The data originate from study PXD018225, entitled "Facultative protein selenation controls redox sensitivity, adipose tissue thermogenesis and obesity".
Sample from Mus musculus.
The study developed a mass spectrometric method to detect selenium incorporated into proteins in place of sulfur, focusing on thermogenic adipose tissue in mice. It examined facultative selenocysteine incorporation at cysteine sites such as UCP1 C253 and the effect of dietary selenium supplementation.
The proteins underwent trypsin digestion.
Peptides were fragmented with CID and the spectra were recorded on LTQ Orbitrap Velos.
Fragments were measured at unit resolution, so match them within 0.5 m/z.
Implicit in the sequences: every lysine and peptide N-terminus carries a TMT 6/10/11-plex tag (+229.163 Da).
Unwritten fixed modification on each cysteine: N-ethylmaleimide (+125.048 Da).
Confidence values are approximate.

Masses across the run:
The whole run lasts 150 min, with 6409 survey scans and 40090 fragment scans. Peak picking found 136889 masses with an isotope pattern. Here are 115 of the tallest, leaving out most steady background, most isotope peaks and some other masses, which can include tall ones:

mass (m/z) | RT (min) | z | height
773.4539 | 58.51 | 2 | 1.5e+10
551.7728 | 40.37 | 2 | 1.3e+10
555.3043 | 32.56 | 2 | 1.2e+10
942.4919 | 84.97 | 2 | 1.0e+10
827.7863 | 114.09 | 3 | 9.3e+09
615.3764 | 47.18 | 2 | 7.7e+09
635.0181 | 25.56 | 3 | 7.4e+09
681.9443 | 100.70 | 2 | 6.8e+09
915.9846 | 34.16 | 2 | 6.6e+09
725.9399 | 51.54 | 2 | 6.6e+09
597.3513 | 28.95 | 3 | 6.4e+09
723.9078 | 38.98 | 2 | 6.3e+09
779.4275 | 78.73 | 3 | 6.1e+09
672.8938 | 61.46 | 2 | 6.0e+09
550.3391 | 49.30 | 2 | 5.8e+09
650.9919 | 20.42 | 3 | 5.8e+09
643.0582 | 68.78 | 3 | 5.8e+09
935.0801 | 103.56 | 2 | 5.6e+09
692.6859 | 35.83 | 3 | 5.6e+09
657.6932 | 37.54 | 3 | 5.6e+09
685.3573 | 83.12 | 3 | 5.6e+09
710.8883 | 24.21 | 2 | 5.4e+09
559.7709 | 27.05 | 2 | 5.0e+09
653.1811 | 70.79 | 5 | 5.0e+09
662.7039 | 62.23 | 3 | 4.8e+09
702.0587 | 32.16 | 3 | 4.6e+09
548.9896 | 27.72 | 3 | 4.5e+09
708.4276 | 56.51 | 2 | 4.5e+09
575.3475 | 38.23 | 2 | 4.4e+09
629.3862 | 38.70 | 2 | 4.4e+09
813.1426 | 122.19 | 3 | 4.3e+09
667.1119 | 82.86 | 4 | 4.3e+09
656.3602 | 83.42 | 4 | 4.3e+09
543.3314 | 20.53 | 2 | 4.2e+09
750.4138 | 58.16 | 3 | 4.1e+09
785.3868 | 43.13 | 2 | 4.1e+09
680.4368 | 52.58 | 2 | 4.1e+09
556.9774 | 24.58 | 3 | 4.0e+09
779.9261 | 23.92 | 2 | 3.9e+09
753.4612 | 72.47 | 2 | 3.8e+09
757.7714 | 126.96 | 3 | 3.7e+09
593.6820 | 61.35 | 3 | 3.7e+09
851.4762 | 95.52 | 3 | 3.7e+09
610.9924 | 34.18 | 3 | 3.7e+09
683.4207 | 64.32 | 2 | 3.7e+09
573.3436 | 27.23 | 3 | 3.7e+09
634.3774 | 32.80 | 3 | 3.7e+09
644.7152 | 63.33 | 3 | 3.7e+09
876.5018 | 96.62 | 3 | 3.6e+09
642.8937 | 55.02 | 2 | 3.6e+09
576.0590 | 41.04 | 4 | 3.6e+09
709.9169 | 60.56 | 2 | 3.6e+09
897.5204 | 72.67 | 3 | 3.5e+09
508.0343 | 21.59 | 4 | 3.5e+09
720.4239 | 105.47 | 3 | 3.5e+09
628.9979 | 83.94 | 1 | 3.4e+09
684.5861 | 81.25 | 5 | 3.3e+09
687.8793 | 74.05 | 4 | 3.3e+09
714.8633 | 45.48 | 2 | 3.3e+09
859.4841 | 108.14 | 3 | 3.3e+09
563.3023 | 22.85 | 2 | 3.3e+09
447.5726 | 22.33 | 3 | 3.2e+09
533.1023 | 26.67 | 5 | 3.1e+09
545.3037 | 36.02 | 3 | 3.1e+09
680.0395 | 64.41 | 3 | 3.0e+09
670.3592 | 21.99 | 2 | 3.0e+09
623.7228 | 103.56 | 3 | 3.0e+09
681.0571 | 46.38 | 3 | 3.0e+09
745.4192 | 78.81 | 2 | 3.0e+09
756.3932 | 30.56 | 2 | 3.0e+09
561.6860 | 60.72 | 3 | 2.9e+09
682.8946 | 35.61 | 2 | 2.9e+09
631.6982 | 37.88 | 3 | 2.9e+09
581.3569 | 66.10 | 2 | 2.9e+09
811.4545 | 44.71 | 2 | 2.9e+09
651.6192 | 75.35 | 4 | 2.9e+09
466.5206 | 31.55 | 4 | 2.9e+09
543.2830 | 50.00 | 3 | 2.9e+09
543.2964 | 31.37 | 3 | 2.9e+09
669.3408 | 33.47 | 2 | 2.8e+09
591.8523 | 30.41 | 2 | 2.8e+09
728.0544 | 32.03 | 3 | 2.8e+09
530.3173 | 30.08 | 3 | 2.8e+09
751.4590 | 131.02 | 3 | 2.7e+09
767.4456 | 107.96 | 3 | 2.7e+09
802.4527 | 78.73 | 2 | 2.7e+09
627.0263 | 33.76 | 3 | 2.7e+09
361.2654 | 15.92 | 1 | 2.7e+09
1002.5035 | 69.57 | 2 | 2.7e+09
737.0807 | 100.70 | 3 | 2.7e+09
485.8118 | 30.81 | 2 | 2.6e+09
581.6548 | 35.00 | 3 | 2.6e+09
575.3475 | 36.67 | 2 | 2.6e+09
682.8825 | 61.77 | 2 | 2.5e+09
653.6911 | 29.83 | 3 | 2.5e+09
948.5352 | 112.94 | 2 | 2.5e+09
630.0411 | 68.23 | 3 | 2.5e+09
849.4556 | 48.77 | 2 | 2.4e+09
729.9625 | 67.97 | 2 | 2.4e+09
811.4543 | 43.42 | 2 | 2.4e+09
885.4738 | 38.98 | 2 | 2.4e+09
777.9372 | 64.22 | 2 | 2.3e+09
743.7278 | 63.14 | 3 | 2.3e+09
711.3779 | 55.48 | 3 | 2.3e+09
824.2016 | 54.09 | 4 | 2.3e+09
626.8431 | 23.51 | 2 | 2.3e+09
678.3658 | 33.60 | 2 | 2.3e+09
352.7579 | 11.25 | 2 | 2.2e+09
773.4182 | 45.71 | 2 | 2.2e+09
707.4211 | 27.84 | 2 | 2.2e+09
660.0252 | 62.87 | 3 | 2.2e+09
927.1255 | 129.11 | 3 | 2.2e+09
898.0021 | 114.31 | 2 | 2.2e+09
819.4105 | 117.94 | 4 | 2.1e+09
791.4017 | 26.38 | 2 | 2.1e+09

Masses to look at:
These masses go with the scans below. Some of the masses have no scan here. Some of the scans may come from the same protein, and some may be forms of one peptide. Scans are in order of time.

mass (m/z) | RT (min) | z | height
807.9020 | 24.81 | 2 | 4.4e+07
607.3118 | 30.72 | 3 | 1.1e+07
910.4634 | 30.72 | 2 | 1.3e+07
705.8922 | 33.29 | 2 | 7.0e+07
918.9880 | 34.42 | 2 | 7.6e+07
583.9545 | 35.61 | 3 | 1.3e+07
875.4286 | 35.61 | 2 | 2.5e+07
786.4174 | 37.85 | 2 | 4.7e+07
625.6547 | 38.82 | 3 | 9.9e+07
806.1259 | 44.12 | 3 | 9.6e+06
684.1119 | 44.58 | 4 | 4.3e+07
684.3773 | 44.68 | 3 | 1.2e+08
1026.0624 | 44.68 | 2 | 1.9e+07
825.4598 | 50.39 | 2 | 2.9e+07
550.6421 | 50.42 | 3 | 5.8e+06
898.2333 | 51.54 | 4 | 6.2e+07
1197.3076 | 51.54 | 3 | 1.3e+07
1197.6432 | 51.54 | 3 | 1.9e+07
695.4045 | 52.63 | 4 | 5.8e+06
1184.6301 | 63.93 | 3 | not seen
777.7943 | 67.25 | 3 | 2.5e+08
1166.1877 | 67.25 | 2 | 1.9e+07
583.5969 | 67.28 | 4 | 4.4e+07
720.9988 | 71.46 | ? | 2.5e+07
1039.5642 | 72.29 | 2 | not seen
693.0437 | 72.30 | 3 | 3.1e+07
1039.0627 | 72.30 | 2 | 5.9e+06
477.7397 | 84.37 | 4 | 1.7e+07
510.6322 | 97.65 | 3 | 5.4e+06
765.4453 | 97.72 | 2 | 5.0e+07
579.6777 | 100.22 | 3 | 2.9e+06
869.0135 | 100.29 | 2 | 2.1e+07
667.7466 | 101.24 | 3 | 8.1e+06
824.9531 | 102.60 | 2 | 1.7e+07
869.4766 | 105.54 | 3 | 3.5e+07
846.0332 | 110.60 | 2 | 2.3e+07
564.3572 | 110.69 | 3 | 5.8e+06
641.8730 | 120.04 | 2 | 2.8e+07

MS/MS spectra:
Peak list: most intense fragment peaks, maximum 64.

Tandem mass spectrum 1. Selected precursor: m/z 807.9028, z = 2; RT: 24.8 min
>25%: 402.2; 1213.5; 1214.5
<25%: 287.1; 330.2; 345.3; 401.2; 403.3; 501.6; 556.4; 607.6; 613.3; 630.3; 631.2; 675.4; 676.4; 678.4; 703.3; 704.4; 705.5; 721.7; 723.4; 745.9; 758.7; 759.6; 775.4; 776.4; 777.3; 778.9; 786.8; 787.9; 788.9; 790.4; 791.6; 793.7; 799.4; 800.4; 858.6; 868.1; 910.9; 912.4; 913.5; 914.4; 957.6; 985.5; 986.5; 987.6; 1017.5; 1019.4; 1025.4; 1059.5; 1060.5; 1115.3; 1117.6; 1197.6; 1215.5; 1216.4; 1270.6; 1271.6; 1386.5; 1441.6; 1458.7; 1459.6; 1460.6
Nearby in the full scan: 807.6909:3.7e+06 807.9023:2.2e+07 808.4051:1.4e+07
Ions assigned:
630.3: y(6)
912.4: y(9)
1213.5: y(12)
287.1: b(1)
402.2: b(2)
703.3: b(5)
985.5: b(8)
675.4: a(5)
403.3: b(2)+i
704.4: b(5)+i
Peptide matches:
#1 GDPGFPGQPGM(ox)PGR, 80%
#2 GDPGFPGQPGMP(ox)GR, 20%
Protein: Collagen alpha-1(IV) chain (Col4a1, P02463)

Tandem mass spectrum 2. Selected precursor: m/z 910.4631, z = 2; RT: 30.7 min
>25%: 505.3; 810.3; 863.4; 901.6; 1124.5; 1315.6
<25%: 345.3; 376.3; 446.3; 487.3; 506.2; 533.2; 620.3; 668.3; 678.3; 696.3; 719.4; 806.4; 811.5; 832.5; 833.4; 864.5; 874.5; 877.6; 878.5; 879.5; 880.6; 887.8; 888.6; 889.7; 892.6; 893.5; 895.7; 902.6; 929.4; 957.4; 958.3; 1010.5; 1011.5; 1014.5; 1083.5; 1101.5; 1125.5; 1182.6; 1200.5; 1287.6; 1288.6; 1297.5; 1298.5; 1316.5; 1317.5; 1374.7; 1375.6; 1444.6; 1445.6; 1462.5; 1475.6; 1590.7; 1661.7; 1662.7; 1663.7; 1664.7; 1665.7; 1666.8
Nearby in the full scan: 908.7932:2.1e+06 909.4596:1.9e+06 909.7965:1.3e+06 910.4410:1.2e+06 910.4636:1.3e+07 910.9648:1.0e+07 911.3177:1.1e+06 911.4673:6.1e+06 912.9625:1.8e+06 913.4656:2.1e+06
Ions assigned:
376.3: y(1)
505.3: y(2)
620.3: y(3)
719.4: y(4)
806.4: y(5)
863.4: y(6)
1010.5: y(7)
1124.5: y(8)
1287.6: y(9)
1374.7: y(10)
1475.6: y(11)
345.3: b(1)
446.3: b(2)
533.2: b(3)
696.3: b(4)
810.3: b(5)
957.4: b(6)
1014.5: b(7)
1101.5: b(8)
1200.5: b(9)
1315.6: b(10)
1444.6: b(11)
487.3: y(2)-18
678.3: b(4)-18
1083.5: b(8)-18
1182.6: b(9)-18
1297.5: b(10)-18
1298.5: b(10)-17
668.3: a(4)
929.4: a(6)
901.6: p-18^2
506.2: y(2)+i
811.5: b(5)+i
864.5: y(6)+i
958.3: b(6)+i
1011.5: y(7)+i
1125.5: y(8)+i
1288.6: y(9)+i
1316.5: b(10)+i
1375.6: y(10)+i
1445.6: b(11)+i
Peptide matches:
#1 DTSYNFGSVDEK, 99%
Protein: Glycerol kinase 5 (Gk5, Q8BX05)

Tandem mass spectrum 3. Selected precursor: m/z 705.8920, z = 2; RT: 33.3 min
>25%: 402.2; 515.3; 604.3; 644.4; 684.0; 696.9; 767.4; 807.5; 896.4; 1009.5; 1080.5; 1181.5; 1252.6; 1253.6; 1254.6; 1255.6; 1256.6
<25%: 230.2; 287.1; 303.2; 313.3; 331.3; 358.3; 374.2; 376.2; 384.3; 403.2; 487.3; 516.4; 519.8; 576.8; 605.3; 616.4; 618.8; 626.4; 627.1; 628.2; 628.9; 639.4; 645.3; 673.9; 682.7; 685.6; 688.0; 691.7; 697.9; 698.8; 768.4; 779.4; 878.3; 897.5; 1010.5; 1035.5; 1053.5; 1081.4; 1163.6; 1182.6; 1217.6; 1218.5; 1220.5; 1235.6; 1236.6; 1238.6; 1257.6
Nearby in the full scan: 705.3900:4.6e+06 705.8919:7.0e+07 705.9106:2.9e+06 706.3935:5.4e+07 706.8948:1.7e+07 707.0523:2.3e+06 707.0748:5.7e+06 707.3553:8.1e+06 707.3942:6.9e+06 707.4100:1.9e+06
Ions assigned:
376.2: y(1)
604.3: y(2)
767.4: y(3)
896.4: y(4)
1009.5: y(5)
1080.5: y(6)
331.3: b(1)
402.2: b(2)
515.3: b(3)
644.4: b(4)
807.5: b(5)
1035.5: b(6)
358.3: y(1)-18
878.3: y(4)-18
384.3: b(2)-18
626.4: b(4)-18
303.2: a(1)
374.2: a(2)
487.3: a(3)
616.4: a(4)
779.4: a(5)
696.9: p-18^2
403.2: b(2)+i
516.4: b(3)+i
605.3: y(2)+i
645.3: b(4)+i
768.4: y(3)+i
897.5: y(4)+i
1010.5: y(5)+i
1081.4: y(6)+i
Peptide matches:
#1 TALEYCK, 99%
Protein: Ribosome quality control complex subunit TCF25 (Tcf25, Q8R3L2)

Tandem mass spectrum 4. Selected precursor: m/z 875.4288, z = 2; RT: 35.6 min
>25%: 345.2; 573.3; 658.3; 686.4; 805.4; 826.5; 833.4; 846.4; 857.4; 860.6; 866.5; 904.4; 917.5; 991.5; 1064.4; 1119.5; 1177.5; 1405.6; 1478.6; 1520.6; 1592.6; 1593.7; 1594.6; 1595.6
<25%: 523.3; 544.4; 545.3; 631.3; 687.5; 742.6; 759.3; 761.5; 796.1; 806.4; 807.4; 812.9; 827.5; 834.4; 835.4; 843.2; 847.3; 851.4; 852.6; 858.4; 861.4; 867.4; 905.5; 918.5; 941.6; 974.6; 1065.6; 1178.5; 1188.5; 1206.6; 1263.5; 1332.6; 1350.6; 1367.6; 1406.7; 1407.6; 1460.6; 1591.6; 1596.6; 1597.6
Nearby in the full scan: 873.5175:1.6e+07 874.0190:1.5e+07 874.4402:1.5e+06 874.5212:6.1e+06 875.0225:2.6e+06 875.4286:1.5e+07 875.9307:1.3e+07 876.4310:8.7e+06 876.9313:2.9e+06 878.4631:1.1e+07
Ions assigned:
544.4: y(5)
631.3: y(6)
759.3: y(7)
846.4: y(8)
917.5: y(9)
1064.4: y(10)
1177.5: y(11)
1405.6: y(12)
345.2: b(1)
573.3: b(2)
686.4: b(3)
833.4: b(4)
904.4: b(5)
991.5: b(6)
1119.5: b(7)
1206.6: b(8)
1263.5: b(9)
1350.6: b(10)
1478.6: b(11)
1188.5: b(8)-18
1332.6: b(10)-18
1460.6: b(11)-18
545.3: a(2)
658.3: a(3)
805.4: a(4)
866.5: p-18^2
687.5: b(3)+i
834.4: b(4)+i
847.3: y(8)+i
905.5: b(5)+i
918.5: y(9)+i
1065.6: y(10)+i
1178.5: y(11)+i
1406.7: y(12)+i
Peptide matches:
#1 DCLFASQSGSQPR, 99%
Protein: Alpha-mannosidase 2 (Man2a1, P27046)

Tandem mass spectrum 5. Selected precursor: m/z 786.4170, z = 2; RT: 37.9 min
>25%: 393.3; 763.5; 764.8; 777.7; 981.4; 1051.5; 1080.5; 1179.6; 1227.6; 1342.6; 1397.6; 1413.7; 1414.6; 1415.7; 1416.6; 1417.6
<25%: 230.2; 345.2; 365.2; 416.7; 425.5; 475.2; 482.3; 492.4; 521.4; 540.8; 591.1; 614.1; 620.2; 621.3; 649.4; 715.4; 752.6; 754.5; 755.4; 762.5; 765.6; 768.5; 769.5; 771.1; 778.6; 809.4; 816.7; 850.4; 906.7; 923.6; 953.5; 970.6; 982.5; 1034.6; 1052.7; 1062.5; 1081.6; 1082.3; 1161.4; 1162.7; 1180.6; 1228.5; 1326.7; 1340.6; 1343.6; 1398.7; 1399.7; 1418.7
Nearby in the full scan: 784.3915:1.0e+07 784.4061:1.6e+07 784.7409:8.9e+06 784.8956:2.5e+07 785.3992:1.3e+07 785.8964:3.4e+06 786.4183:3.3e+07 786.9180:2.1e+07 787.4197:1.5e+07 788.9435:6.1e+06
Ions assigned:
345.2: y(3)
492.4: y(4)
809.4: y(7)
923.6: y(8)
1051.5: y(9)
1179.6: y(10)
393.3: b(1)
521.4: b(2)
649.4: b(3)
763.5: b(4)
850.4: b(5)
981.4: b(6)
1080.5: b(7)
1227.6: b(8)
1340.6: b(9)
1397.6: b(10)
475.2: y(4)-17
1062.5: b(7)-18
365.2: a(1)
777.7: p-18^2
982.5: b(6)+i
1052.7: y(9)+i
1081.6: b(7)+i
1180.6: y(10)+i
1228.5: b(8)+i
1398.7: b(10)+i
Peptide matches:
#1 YQQNSMVFLGR, 99%
Protein: Two pore calcium channel protein 1 (Tpcn1, Q9EQJ0)

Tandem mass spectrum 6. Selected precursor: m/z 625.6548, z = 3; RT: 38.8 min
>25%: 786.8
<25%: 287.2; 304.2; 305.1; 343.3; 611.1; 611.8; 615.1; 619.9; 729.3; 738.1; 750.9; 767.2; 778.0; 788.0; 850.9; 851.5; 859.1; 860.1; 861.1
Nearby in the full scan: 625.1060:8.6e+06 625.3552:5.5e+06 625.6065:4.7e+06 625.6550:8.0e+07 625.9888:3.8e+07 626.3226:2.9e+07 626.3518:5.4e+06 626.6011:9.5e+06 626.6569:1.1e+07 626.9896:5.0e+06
Ions assigned:
304.2: y(2)
786.8: b(11)^2
850.9: b(12)^2
Peptide matches:
#1 LLVSMCQGNRDER, 90%
Protein: Annexin A7 (Anxa7, Q07076)

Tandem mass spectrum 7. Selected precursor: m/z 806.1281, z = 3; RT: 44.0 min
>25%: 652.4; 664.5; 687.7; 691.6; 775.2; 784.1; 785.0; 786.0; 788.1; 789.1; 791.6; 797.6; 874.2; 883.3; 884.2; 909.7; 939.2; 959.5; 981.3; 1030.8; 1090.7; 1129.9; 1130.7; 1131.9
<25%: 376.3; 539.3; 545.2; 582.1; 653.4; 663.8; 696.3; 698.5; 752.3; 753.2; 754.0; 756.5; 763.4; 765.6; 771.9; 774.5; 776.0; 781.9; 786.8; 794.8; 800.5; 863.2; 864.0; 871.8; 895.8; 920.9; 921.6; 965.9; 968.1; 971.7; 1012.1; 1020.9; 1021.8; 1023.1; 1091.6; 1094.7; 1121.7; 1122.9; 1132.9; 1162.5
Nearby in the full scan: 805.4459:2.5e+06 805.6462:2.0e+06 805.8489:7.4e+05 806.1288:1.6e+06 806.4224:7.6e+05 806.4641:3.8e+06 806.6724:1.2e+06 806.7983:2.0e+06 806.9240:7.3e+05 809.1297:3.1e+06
Ions assigned:
376.3: y(1)
539.3: y(2)
652.4: y(3)
1090.7: y(7)
775.2: y(11)^2
909.7: y(14)^2
959.5: y(15)^2
698.5: b(5)
797.6: b(6)
663.8: b(11)^2
883.3: b(15)^2
874.2: b(15)-18^2
800.5: p-18^3
653.4: y(3)+i
1091.6: y(7)+i
Peptide matches:
#1 NGVVVVATSNRPPEDLYK, 98%
Protein: AFG1-like ATPase (Afg1l, Q3V384)

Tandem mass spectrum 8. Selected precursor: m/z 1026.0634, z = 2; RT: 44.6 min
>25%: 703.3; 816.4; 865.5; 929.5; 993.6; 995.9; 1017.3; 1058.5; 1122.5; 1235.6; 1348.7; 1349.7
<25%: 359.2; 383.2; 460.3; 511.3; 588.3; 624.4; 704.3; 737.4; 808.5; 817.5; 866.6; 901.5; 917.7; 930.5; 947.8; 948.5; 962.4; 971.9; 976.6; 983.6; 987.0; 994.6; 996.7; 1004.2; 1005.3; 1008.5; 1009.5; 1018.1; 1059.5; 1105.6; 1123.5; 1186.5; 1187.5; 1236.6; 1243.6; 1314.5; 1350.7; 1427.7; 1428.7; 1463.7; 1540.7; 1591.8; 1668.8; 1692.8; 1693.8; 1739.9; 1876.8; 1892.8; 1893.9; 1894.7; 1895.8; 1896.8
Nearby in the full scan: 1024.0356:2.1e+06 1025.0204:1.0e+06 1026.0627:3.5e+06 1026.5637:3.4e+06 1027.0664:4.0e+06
Ions assigned:
383.2: y(3)
511.3: y(4)
624.4: y(5)
737.4: y(6)
808.5: y(7)
865.5: y(8)
993.6: y(9)
1122.5: y(10)
1235.6: y(11)
1348.7: y(12)
1463.7: y(13)
1591.8: y(14)
1692.8: y(15)
359.2: b(1)
460.3: b(2)
588.3: b(3)
703.3: b(4)
816.4: b(5)
929.5: b(6)
1058.5: b(7)
1186.5: b(8)
1243.6: b(9)
1314.5: b(10)
1427.7: b(11)
1540.7: b(12)
1668.8: b(13)
1739.9: b(14)
1876.8: b(15)
976.6: y(9)-17
1105.6: y(10)-17
901.5: a(6)
1017.3: p-18^2
704.3: b(4)+i
817.5: b(5)+i
866.6: y(8)+i
930.5: b(6)+i
994.6: y(9)+i
1059.5: b(7)+i
1123.5: y(10)+i
1187.5: b(8)+i
1236.6: y(11)+i
1349.7: y(12)+i
1428.7: b(11)+i
1693.8: y(15)+i
Peptide matches:
#1 ETQDLIEQGALLQAHR, 99%
Protein: Exocyst complex component 3 (Exoc3, Q6KAR6)

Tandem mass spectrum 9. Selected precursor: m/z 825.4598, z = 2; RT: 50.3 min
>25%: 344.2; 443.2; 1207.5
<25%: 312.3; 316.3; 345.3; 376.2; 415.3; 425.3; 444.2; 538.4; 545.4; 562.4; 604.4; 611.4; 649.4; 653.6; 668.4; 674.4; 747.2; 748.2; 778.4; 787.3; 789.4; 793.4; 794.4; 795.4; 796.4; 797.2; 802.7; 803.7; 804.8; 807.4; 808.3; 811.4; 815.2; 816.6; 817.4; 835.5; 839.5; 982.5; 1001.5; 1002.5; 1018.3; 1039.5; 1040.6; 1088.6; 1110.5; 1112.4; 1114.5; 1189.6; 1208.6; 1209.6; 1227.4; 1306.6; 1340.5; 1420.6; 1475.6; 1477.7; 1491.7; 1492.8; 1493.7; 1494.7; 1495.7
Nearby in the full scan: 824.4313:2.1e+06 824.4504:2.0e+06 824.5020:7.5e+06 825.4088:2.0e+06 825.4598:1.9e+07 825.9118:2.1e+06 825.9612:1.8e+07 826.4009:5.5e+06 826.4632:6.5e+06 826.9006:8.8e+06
Ions assigned:
376.2: y(1)
562.4: y(2)
649.4: y(3)
778.4: y(4)
835.5: y(5)
982.5: y(6)
1039.5: y(7)
1110.5: y(8)
1207.5: y(9)
604.4: y(9)^2
1306.6: y(10)
344.2: b(1)
443.2: b(2)
611.4: b(4)
668.4: b(5)
1001.5: b(8)
1088.6: b(9)
1189.6: y(9)-18
425.3: b(2)-18
316.3: a(1)
415.3: a(2)
816.6: p-18^2
444.2: b(2)+i
1002.5: b(8)+i
1040.6: y(7)+i
1208.6: y(9)+i
Peptide matches:
#1 NVPAGFGESWK, 99%
Protein: Uracil-DNA glycosylase (Ung, P97931)

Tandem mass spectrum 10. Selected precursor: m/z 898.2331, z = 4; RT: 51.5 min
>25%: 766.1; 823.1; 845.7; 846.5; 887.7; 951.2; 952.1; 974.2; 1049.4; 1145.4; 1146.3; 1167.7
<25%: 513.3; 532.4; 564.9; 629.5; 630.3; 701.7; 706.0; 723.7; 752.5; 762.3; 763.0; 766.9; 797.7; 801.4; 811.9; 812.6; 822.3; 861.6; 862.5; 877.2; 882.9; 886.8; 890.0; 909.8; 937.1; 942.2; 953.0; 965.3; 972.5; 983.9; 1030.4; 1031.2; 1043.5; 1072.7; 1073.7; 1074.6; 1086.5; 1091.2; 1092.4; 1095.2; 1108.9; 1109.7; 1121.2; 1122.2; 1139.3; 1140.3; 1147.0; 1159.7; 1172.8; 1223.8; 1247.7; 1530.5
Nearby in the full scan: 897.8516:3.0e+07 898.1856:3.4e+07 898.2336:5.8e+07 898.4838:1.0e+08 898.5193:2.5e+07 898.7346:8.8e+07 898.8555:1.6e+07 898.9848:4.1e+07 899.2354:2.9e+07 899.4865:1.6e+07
Ions assigned:
532.4: y(2)
801.4: y(5)
723.7: y(12)^2
845.7: y(14)^2
909.8: y(15)^2
974.2: y(16)^2
1030.4: y(17)^2
1095.2: y(18)^2
1049.4: y(25)^3
564.9: b(6)^2
701.7: b(9)^2
766.1: b(10)^2
951.2: b(13)^2
1108.9: b(16)^2
1172.8: b(17)^2
942.2: b(13)-18^2
629.5: b(7)^2 or y(3)-18
Peptide matches:
#1 SEPVKEEGSELEQPFAQATSSVGPDRK, 99%
Protein: Scaffold attachment factor B1 (Safb, D3YXK2) (or a close relative)

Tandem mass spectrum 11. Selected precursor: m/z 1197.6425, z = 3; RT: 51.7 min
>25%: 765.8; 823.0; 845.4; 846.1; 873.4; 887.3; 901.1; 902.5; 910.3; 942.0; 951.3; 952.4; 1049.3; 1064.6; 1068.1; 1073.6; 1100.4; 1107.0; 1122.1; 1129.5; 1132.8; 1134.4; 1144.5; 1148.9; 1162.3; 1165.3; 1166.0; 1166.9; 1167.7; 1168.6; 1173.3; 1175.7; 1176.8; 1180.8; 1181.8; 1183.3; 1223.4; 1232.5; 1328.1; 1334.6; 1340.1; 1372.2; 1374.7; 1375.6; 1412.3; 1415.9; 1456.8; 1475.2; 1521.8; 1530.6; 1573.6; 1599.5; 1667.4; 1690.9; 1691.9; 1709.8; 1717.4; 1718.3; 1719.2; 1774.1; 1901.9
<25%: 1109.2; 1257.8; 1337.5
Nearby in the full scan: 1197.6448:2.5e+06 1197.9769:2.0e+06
Ions assigned:
1175.7: y(9)
1374.7: y(11)
845.4: y(14)^2
1166.9: y(20)^2
1475.2: y(23)^2
1257.8: b(7)
1530.6: b(10)
887.3: b(12)^2
951.3: b(13)^2
1176.8: y(9)+i
Peptide matches:
#1 SEPVKEEGSELEQPFAQATSSVGPDRK with an M+1 precursor, 40%
#2 SEPVKEEGSELEQ(deam)PFAQATSSVGPDRK, 20%
Protein: Scaffold attachment factor B1 (Safb, D3YXK2) (or a close relative), if the peptide is right

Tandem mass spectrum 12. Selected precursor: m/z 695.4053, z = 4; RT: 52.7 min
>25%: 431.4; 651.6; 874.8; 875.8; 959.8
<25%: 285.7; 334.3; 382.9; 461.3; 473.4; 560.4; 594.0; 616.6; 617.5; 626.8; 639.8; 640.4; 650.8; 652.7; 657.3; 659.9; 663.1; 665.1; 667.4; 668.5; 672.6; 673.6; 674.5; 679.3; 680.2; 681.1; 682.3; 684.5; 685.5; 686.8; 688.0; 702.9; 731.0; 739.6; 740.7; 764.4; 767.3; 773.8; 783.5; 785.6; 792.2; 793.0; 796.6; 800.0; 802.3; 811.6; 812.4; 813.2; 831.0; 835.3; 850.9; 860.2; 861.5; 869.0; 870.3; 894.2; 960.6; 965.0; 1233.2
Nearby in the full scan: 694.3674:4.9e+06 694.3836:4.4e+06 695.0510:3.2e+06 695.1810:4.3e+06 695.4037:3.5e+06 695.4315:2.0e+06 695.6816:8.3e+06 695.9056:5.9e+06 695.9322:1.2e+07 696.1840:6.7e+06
Ions assigned:
473.4: y(2)
667.4: y(4)
334.3: y(4)^2
861.5: y(6)
431.4: y(6)^2
894.2: b(11)^2
959.8: b(12)^2
672.6: b(13)^3
Peptide matches:
#1 RKYPLDPDTELMPPPPPK, 99%
Protein: mRNA-capping enzyme (Rngtt, O55236)

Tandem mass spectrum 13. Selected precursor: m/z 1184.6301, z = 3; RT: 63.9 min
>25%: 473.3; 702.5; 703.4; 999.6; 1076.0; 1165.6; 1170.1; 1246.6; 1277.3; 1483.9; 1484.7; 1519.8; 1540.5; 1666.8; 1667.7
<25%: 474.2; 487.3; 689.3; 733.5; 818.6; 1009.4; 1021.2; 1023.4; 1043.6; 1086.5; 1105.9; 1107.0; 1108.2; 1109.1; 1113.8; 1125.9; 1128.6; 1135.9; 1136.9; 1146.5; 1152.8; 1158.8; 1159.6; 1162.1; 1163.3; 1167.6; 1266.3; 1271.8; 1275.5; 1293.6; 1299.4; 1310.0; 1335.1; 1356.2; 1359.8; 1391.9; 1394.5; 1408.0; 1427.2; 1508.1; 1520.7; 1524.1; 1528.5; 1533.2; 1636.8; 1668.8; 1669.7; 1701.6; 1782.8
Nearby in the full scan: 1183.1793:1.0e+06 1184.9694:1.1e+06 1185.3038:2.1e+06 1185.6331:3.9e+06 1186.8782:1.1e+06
Ions assigned:
473.3: y(2)
999.6: y(7)
1636.8: y(12)
1533.2: y(23)^2
487.3: b(3)
689.3: b(5)
1043.6: b(8)
1023.4: b(15)^2
1277.3: b(19)^2
1335.1: b(20)^2
1391.9: b(21)^2
1427.2: b(22)^2
1483.9: b(23)^2
1540.5: b(24)^2
474.2: y(2)+i
Peptide matches:
#1 AADSDLQITNAQTKEEYTDDNALIPK, 90%
Protein: E3 ubiquitin-protein ligase RBBP6 (Rbbp6, P97868)

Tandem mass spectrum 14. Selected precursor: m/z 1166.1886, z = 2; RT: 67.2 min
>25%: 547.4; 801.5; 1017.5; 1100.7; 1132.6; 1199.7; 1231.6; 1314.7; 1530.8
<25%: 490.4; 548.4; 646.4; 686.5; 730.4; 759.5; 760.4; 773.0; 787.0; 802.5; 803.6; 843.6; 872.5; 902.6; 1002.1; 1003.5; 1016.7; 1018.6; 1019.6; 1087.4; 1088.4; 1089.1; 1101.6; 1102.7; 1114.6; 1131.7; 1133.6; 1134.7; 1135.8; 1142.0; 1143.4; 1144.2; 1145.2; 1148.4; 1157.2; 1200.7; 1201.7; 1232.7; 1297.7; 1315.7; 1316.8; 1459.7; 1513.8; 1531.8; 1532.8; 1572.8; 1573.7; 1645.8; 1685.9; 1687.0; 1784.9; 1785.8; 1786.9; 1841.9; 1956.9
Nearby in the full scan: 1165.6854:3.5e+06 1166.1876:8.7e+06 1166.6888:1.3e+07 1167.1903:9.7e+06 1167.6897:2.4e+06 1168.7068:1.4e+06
Ions assigned:
490.4: y(2)
547.4: y(3)
646.4: y(4)
759.5: y(5)
872.5: y(6)
1003.5: y(7)
1100.7: y(8)
1199.7: y(9)
1314.7: y(10)
1530.8: y(12)
1645.8: y(13)
1002.1: y(14)^2
686.5: b(2)
801.5: b(3)
902.6: b(4)
1017.5: b(5)
1132.6: b(6)
1231.6: b(7)
1459.7: b(9)
1572.8: b(10)
1685.9: b(11)
1784.9: b(12)
1841.9: b(13)
1297.7: y(10)-17
1513.8: y(12)-17
1114.6: b(6)-18
1157.2: p-18^2
548.4: y(3)+i
760.4: y(5)+i
802.5: b(3)+i
1018.6: b(5)+i
1101.6: y(8)+i
1133.6: b(6)+i
1200.7: y(9)+i
1232.7: b(7)+i
1315.7: y(10)+i
1531.8: y(12)+i
1573.7: b(10)+i
1687.0: b(11)+i
1785.8: b(12)+i
Peptide matches:
#1 VKDTDDVPMILVGNK, 99%
Protein: Ras-related protein Rap-1b (Rap1b, Q99JI6)

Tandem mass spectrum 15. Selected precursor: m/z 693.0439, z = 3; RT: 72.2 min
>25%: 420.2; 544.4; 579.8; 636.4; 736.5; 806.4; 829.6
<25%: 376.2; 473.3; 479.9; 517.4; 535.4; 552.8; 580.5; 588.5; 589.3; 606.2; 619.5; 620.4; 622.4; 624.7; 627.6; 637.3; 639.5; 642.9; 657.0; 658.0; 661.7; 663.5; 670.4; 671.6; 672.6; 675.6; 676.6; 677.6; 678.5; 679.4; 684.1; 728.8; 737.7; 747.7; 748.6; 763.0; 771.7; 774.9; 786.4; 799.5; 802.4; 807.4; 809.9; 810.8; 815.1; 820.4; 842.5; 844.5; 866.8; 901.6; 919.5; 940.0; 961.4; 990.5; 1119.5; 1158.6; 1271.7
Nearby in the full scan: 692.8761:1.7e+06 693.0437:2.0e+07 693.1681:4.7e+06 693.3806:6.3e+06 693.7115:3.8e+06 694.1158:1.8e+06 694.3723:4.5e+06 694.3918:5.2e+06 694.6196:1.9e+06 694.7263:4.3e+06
Ions assigned:
420.2: y(4)
606.2: y(6)
806.4: y(8)
919.5: y(9)
990.5: y(10)
1119.5: y(11)
479.9: b(7)^2
544.4: b(8)^2
1158.6: b(9)
579.8: b(9)^2
1271.7: b(10)
636.4: b(10)^2
736.5: b(12)^2
829.6: b(14)^2
842.5: b(6)-17
684.1: b(11)-18^2
763.0: b(13)-18^2
820.4: b(14)-18^2
473.3: a(2)
807.4: y(8)+i
Peptide matches:
#1 DRVTSAVEALLSADSASR, 90%
Protein: Ubiquitin carboxyl-terminal hydrolase 5 (Usp5, P56399)

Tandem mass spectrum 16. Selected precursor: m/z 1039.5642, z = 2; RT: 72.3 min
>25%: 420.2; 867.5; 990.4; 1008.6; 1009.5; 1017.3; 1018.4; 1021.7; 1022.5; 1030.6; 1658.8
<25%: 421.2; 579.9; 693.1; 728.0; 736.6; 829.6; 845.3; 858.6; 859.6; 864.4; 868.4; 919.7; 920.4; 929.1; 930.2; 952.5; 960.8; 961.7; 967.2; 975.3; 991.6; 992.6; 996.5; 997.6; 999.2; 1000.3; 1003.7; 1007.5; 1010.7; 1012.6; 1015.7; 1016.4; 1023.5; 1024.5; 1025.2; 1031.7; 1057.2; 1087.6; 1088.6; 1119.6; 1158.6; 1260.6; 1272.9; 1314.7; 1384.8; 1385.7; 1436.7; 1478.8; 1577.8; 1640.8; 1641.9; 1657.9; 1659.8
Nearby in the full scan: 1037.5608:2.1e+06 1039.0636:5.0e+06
Ions assigned:
420.2: y(4)
919.7: y(9)
990.4: y(10)
1119.6: y(11)
867.5: y(17)^2
1087.6: b(8)
1158.6: b(9)
579.9: b(9)^2
1384.8: b(11)
736.6: b(12)^2
1657.9: b(14)
829.6: b(14)^2
1640.8: b(14)-17
421.2: y(4)+i
991.6: y(10)+i
1641.9: b(14)-17+i
Peptide matches:
#1 DRVTSAVEALLSADSASR with an M+1 precursor, 85%
Protein: Ubiquitin carboxyl-terminal hydrolase 5 (Usp5, P56399)

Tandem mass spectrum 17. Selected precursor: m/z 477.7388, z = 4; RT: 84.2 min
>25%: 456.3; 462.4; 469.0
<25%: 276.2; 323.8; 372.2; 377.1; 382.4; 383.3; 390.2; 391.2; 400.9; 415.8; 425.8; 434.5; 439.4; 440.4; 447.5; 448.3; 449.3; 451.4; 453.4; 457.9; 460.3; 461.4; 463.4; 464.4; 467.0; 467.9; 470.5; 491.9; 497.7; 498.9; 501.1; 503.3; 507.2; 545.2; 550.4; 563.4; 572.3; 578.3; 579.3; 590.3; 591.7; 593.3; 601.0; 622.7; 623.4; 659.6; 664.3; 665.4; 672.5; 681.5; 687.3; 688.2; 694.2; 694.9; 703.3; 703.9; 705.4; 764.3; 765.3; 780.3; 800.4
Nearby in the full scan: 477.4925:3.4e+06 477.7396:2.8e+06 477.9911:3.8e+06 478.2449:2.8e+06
Ions assigned: no ion series assigned
Peptide matches: unassigned

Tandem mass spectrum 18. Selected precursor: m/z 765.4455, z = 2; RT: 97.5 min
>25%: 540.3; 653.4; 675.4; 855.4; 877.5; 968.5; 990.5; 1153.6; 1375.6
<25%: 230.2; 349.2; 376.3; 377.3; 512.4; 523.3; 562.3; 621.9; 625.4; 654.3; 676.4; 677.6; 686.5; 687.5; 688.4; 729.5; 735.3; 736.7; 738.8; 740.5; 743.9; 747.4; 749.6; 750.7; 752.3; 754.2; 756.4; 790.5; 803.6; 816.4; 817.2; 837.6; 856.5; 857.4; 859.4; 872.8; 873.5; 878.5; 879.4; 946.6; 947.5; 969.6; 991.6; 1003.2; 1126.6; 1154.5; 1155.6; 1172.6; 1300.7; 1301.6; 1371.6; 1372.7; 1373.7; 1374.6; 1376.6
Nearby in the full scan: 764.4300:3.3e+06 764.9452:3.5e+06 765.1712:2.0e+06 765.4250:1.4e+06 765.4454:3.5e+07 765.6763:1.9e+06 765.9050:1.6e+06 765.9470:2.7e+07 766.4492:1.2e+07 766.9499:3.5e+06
Ions assigned:
376.3: y(1)
562.3: y(2)
675.4: y(3)
790.5: y(4)
877.5: y(5)
990.5: y(6)
1153.6: y(7)
377.3: b(1)
540.3: b(2)
653.4: b(3)
740.5: b(4)
855.4: b(5)
968.5: b(6)
837.6: b(5)-18
349.2: a(1)
512.4: a(2)
625.4: a(3)
1126.6: a(7)
756.4: p-18^2
654.3: b(3)+i
676.4: y(3)+i
856.5: b(5)+i
878.5: y(5)+i
969.6: b(6)+i
991.6: y(6)+i
Peptide matches:
#1 FYISDLWK, 99%
Protein: ATP synthase subunit C lysine N-methyltransferase (Atpsckmt, Q9D1Z3)

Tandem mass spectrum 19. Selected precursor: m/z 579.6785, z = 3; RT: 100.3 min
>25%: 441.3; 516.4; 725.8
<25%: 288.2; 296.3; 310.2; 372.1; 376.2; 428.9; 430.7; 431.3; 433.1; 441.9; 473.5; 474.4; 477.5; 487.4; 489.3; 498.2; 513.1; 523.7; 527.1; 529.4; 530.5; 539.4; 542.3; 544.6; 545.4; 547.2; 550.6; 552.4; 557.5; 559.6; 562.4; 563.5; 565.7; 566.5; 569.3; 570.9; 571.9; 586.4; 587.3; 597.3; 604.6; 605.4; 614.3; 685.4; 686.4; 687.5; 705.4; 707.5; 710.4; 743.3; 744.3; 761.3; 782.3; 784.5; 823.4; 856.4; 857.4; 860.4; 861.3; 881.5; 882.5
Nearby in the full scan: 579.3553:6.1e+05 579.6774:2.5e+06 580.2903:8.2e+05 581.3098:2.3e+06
Ions assigned:
288.2: y(2)
529.4: y(4)
586.4: y(5)
685.4: y(6)
784.5: y(7)
881.5: y(8)
441.3: y(8)^2
562.4: y(10)^2
614.3: b(4)
743.3: b(5)
856.4: b(6)
428.9: b(6)^2
477.5: b(7)^2
527.1: b(8)^2
725.8: b(12)^2
782.3: b(13)^2
569.3: y(5)-17
587.3: y(5)+i
744.3: b(5)+i
Peptide matches:
#1 ASPEELPVVGQLLR, 99%
Protein: Testis-expressed protein 10 (Tex10, Q3URQ0)

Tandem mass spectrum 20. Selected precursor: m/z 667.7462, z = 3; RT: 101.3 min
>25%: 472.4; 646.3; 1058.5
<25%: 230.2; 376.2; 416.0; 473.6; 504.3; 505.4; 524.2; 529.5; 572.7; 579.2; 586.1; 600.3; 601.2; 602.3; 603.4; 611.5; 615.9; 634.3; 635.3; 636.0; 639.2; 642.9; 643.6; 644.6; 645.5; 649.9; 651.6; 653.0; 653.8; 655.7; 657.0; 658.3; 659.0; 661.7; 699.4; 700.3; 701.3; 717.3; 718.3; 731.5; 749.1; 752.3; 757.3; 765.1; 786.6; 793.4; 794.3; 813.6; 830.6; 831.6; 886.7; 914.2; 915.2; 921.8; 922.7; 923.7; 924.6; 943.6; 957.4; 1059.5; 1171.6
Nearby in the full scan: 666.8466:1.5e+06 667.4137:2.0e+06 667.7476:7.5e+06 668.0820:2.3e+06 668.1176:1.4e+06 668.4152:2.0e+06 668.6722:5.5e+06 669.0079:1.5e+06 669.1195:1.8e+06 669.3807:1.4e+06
Ions assigned:
376.2: y(1)
830.6: y(3)
642.9: y(7)^2
793.4: y(9)^2
602.3: b(2)
717.3: b(3)
472.4: b(5)^2
1058.5: b(6)
1171.6: b(7)
635.3: b(8)^2
699.4: b(3)-18
416.0: y(3)^2 or b(4)^2
586.1: b(7)^2 or y(6)^2
718.3: b(3)+i
831.6: y(3)+i
1059.5: b(6)+i
Peptide matches:
#1 WWDIIDIPKK, 99%
Protein: Alpha-mannosidase 2 (Man2a1, P27046)

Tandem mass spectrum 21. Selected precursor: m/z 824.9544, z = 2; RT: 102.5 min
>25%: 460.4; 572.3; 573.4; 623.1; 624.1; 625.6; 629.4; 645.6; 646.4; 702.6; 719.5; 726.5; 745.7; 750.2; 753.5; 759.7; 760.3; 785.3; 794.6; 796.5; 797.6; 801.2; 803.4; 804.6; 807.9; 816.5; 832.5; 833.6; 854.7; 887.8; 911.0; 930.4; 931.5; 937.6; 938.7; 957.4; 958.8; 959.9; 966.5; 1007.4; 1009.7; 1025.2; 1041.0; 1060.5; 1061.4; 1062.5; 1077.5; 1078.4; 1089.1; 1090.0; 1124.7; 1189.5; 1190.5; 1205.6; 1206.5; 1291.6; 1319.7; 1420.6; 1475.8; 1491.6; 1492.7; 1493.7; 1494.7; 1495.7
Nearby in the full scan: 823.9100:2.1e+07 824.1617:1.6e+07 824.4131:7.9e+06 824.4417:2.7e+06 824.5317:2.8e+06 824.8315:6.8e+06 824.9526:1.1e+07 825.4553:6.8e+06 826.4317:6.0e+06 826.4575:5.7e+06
Ions assigned:
460.4: y(4)
930.4: y(7)
1077.5: y(8)
1205.6: y(9)
572.3: b(3)
719.5: b(4)
832.5: b(5)
1060.5: b(6)
1189.5: b(7)
Peptide matches:
#1 TLQFICETLAR, 90%
Protein: Protein SERAC1 (Serac1, Q3U213)

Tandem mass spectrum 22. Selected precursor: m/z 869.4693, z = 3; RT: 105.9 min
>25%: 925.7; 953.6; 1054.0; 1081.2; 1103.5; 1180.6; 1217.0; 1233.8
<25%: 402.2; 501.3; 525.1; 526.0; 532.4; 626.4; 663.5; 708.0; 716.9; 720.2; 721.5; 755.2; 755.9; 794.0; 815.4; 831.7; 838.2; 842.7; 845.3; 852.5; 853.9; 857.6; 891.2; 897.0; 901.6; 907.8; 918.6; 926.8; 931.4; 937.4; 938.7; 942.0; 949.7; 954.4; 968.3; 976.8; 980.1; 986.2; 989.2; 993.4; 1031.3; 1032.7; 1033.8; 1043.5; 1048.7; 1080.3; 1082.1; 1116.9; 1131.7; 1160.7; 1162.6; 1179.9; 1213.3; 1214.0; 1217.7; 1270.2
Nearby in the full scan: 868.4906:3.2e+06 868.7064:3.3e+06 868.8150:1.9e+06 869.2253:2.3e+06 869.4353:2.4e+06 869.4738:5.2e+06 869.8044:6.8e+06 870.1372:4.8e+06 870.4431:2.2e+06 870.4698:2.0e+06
Ions assigned:
402.2: y(3)
501.3: y(4)
815.4: y(7)
1043.5: y(9)
845.3: y(15)^2
937.4: y(17)^2
918.6: b(6)
1160.7: b(8)
1217.7: b(9)
716.9: b(11)^2
1054.0: b(17)^2
1103.5: b(18)^2
1217.0: b(20)^2
Peptide matches:
#1 LYNIQGIEGQSMEVSNIVNIR, 90%
Protein: Alpha-mannosidase 2 (Man2a1, P27046)

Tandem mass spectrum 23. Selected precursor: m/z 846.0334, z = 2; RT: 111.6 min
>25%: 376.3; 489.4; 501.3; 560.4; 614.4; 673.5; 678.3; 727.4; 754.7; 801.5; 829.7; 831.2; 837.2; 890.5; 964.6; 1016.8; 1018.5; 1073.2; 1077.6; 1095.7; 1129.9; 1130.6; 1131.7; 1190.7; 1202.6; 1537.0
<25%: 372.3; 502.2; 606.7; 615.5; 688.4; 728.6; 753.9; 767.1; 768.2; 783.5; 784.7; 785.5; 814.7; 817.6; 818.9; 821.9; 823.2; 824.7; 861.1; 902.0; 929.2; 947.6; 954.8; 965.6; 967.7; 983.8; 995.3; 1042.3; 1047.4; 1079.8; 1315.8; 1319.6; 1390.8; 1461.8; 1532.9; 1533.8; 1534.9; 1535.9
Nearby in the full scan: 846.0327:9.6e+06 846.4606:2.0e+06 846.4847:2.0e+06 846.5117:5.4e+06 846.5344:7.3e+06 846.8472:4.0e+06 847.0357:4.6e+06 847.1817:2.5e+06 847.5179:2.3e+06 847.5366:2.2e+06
Ions assigned:
376.3: y(1)
489.4: y(2)
560.4: y(3)
673.5: y(4)
801.5: y(5)
964.6: y(6)
1077.6: y(7)
1190.7: y(8)
1390.8: y(10)
372.3: b(2)
501.3: b(3)
614.4: b(4)
727.4: b(5)
890.5: b(6)
1018.5: b(7)
1202.6: b(9)
1315.8: b(10)
783.5: y(5)-18
837.2: p-18^2
502.2: b(3)+i
615.5: b(4)+i
728.6: b(5)+i
965.6: y(6)+i
Peptide matches:
#1 AAEILYQLALK, 99%
Protein: Alpha-mannosidase 2 (Man2a1, P27046)

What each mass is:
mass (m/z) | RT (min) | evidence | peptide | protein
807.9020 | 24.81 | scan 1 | GDPGFPGQPGM(ox)PGR (site uncertain) | Col4a1
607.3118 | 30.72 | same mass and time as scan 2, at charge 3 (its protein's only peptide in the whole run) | DTSYNFGSVDEK | Gk5 (rests on one peptide)
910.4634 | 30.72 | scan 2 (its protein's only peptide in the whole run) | DTSYNFGSVDEK | Gk5 (rests on one peptide)
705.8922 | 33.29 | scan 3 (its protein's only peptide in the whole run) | TALEYCK | Tcf25 (rests on one peptide)
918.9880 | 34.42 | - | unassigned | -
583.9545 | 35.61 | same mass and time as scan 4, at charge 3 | DCLFASQSGSQPR | Man2a1
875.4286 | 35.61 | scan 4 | DCLFASQSGSQPR | Man2a1
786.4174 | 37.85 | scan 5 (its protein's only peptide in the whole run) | YQQNSMVFLGR | Tpcn1 (rests on one peptide)
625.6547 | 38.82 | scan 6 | LLVSMCQGNRDER | Anxa7
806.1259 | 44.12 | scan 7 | NGVVVVATSNRPPEDLYK | Afg1l
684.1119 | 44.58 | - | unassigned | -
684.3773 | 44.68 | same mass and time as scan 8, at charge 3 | ETQDLIEQGALLQAHR | Exoc3
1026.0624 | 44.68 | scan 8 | ETQDLIEQGALLQAHR | Exoc3
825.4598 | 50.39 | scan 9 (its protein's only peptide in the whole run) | NVPAGFGESWK | Ung (rests on one peptide)
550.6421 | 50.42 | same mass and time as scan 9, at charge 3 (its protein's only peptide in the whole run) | NVPAGFGESWK | Ung (rests on one peptide)
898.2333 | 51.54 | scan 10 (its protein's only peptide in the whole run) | SEPVKEEGSELEQPFAQATSSVGPDRK | Safb (or a close relative) (rests on one peptide)
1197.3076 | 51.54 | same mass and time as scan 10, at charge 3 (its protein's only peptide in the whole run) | SEPVKEEGSELEQPFAQATSSVGPDRK | Safb (or a close relative) (rests on one peptide)
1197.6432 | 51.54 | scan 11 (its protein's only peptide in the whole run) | SEPVKEEGSELEQPFAQATSSVGPDRK with an M+1 precursor (only a guess) | Safb (or a close relative), if the peptide is right (rests on one peptide)
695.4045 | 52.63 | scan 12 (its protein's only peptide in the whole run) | RKYPLDPDTELMPPPPPK | Rngtt (rests on one peptide)
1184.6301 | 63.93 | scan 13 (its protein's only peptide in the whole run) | AADSDLQITNAQTKEEYTDDNALIPK | Rbbp6 (rests on one peptide)
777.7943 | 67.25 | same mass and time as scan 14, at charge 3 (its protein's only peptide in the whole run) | VKDTDDVPMILVGNK | Rap1b (rests on one peptide)
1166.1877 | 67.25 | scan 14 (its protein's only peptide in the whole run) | VKDTDDVPMILVGNK | Rap1b (rests on one peptide)
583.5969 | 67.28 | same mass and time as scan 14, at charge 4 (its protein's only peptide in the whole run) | VKDTDDVPMILVGNK | Rap1b (rests on one peptide)
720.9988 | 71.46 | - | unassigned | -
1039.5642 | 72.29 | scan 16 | DRVTSAVEALLSADSASR with an M+1 precursor | Usp5
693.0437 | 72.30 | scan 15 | DRVTSAVEALLSADSASR | Usp5
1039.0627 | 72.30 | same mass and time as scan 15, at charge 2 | DRVTSAVEALLSADSASR | Usp5
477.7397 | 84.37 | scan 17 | unassigned | -
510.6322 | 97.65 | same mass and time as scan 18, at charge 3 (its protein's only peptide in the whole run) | FYISDLWK | Atpsckmt (rests on one peptide)
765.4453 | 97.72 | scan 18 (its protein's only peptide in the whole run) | FYISDLWK | Atpsckmt (rests on one peptide)
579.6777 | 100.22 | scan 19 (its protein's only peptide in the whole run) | ASPEELPVVGQLLR | Tex10 (rests on one peptide)
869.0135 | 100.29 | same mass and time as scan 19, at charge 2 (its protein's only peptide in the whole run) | ASPEELPVVGQLLR | Tex10 (rests on one peptide)
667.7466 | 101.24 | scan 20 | WWDIIDIPKK | Man2a1
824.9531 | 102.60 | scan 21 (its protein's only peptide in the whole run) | TLQFICETLAR | Serac1 (rests on one peptide)
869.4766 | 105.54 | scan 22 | LYNIQGIEGQSMEVSNIVNIR | Man2a1
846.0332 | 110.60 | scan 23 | AAEILYQLALK | Man2a1
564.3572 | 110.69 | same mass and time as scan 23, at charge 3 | AAEILYQLALK | Man2a1
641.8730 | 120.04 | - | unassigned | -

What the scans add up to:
- Scans 4, 20, 22 and 23: 4 peptides of Alpha-mannosidase 2 (Man2a1, P27046). These scans cover residues 114-126, 221-230, 526-536 and 852-872 of its 1150 residues.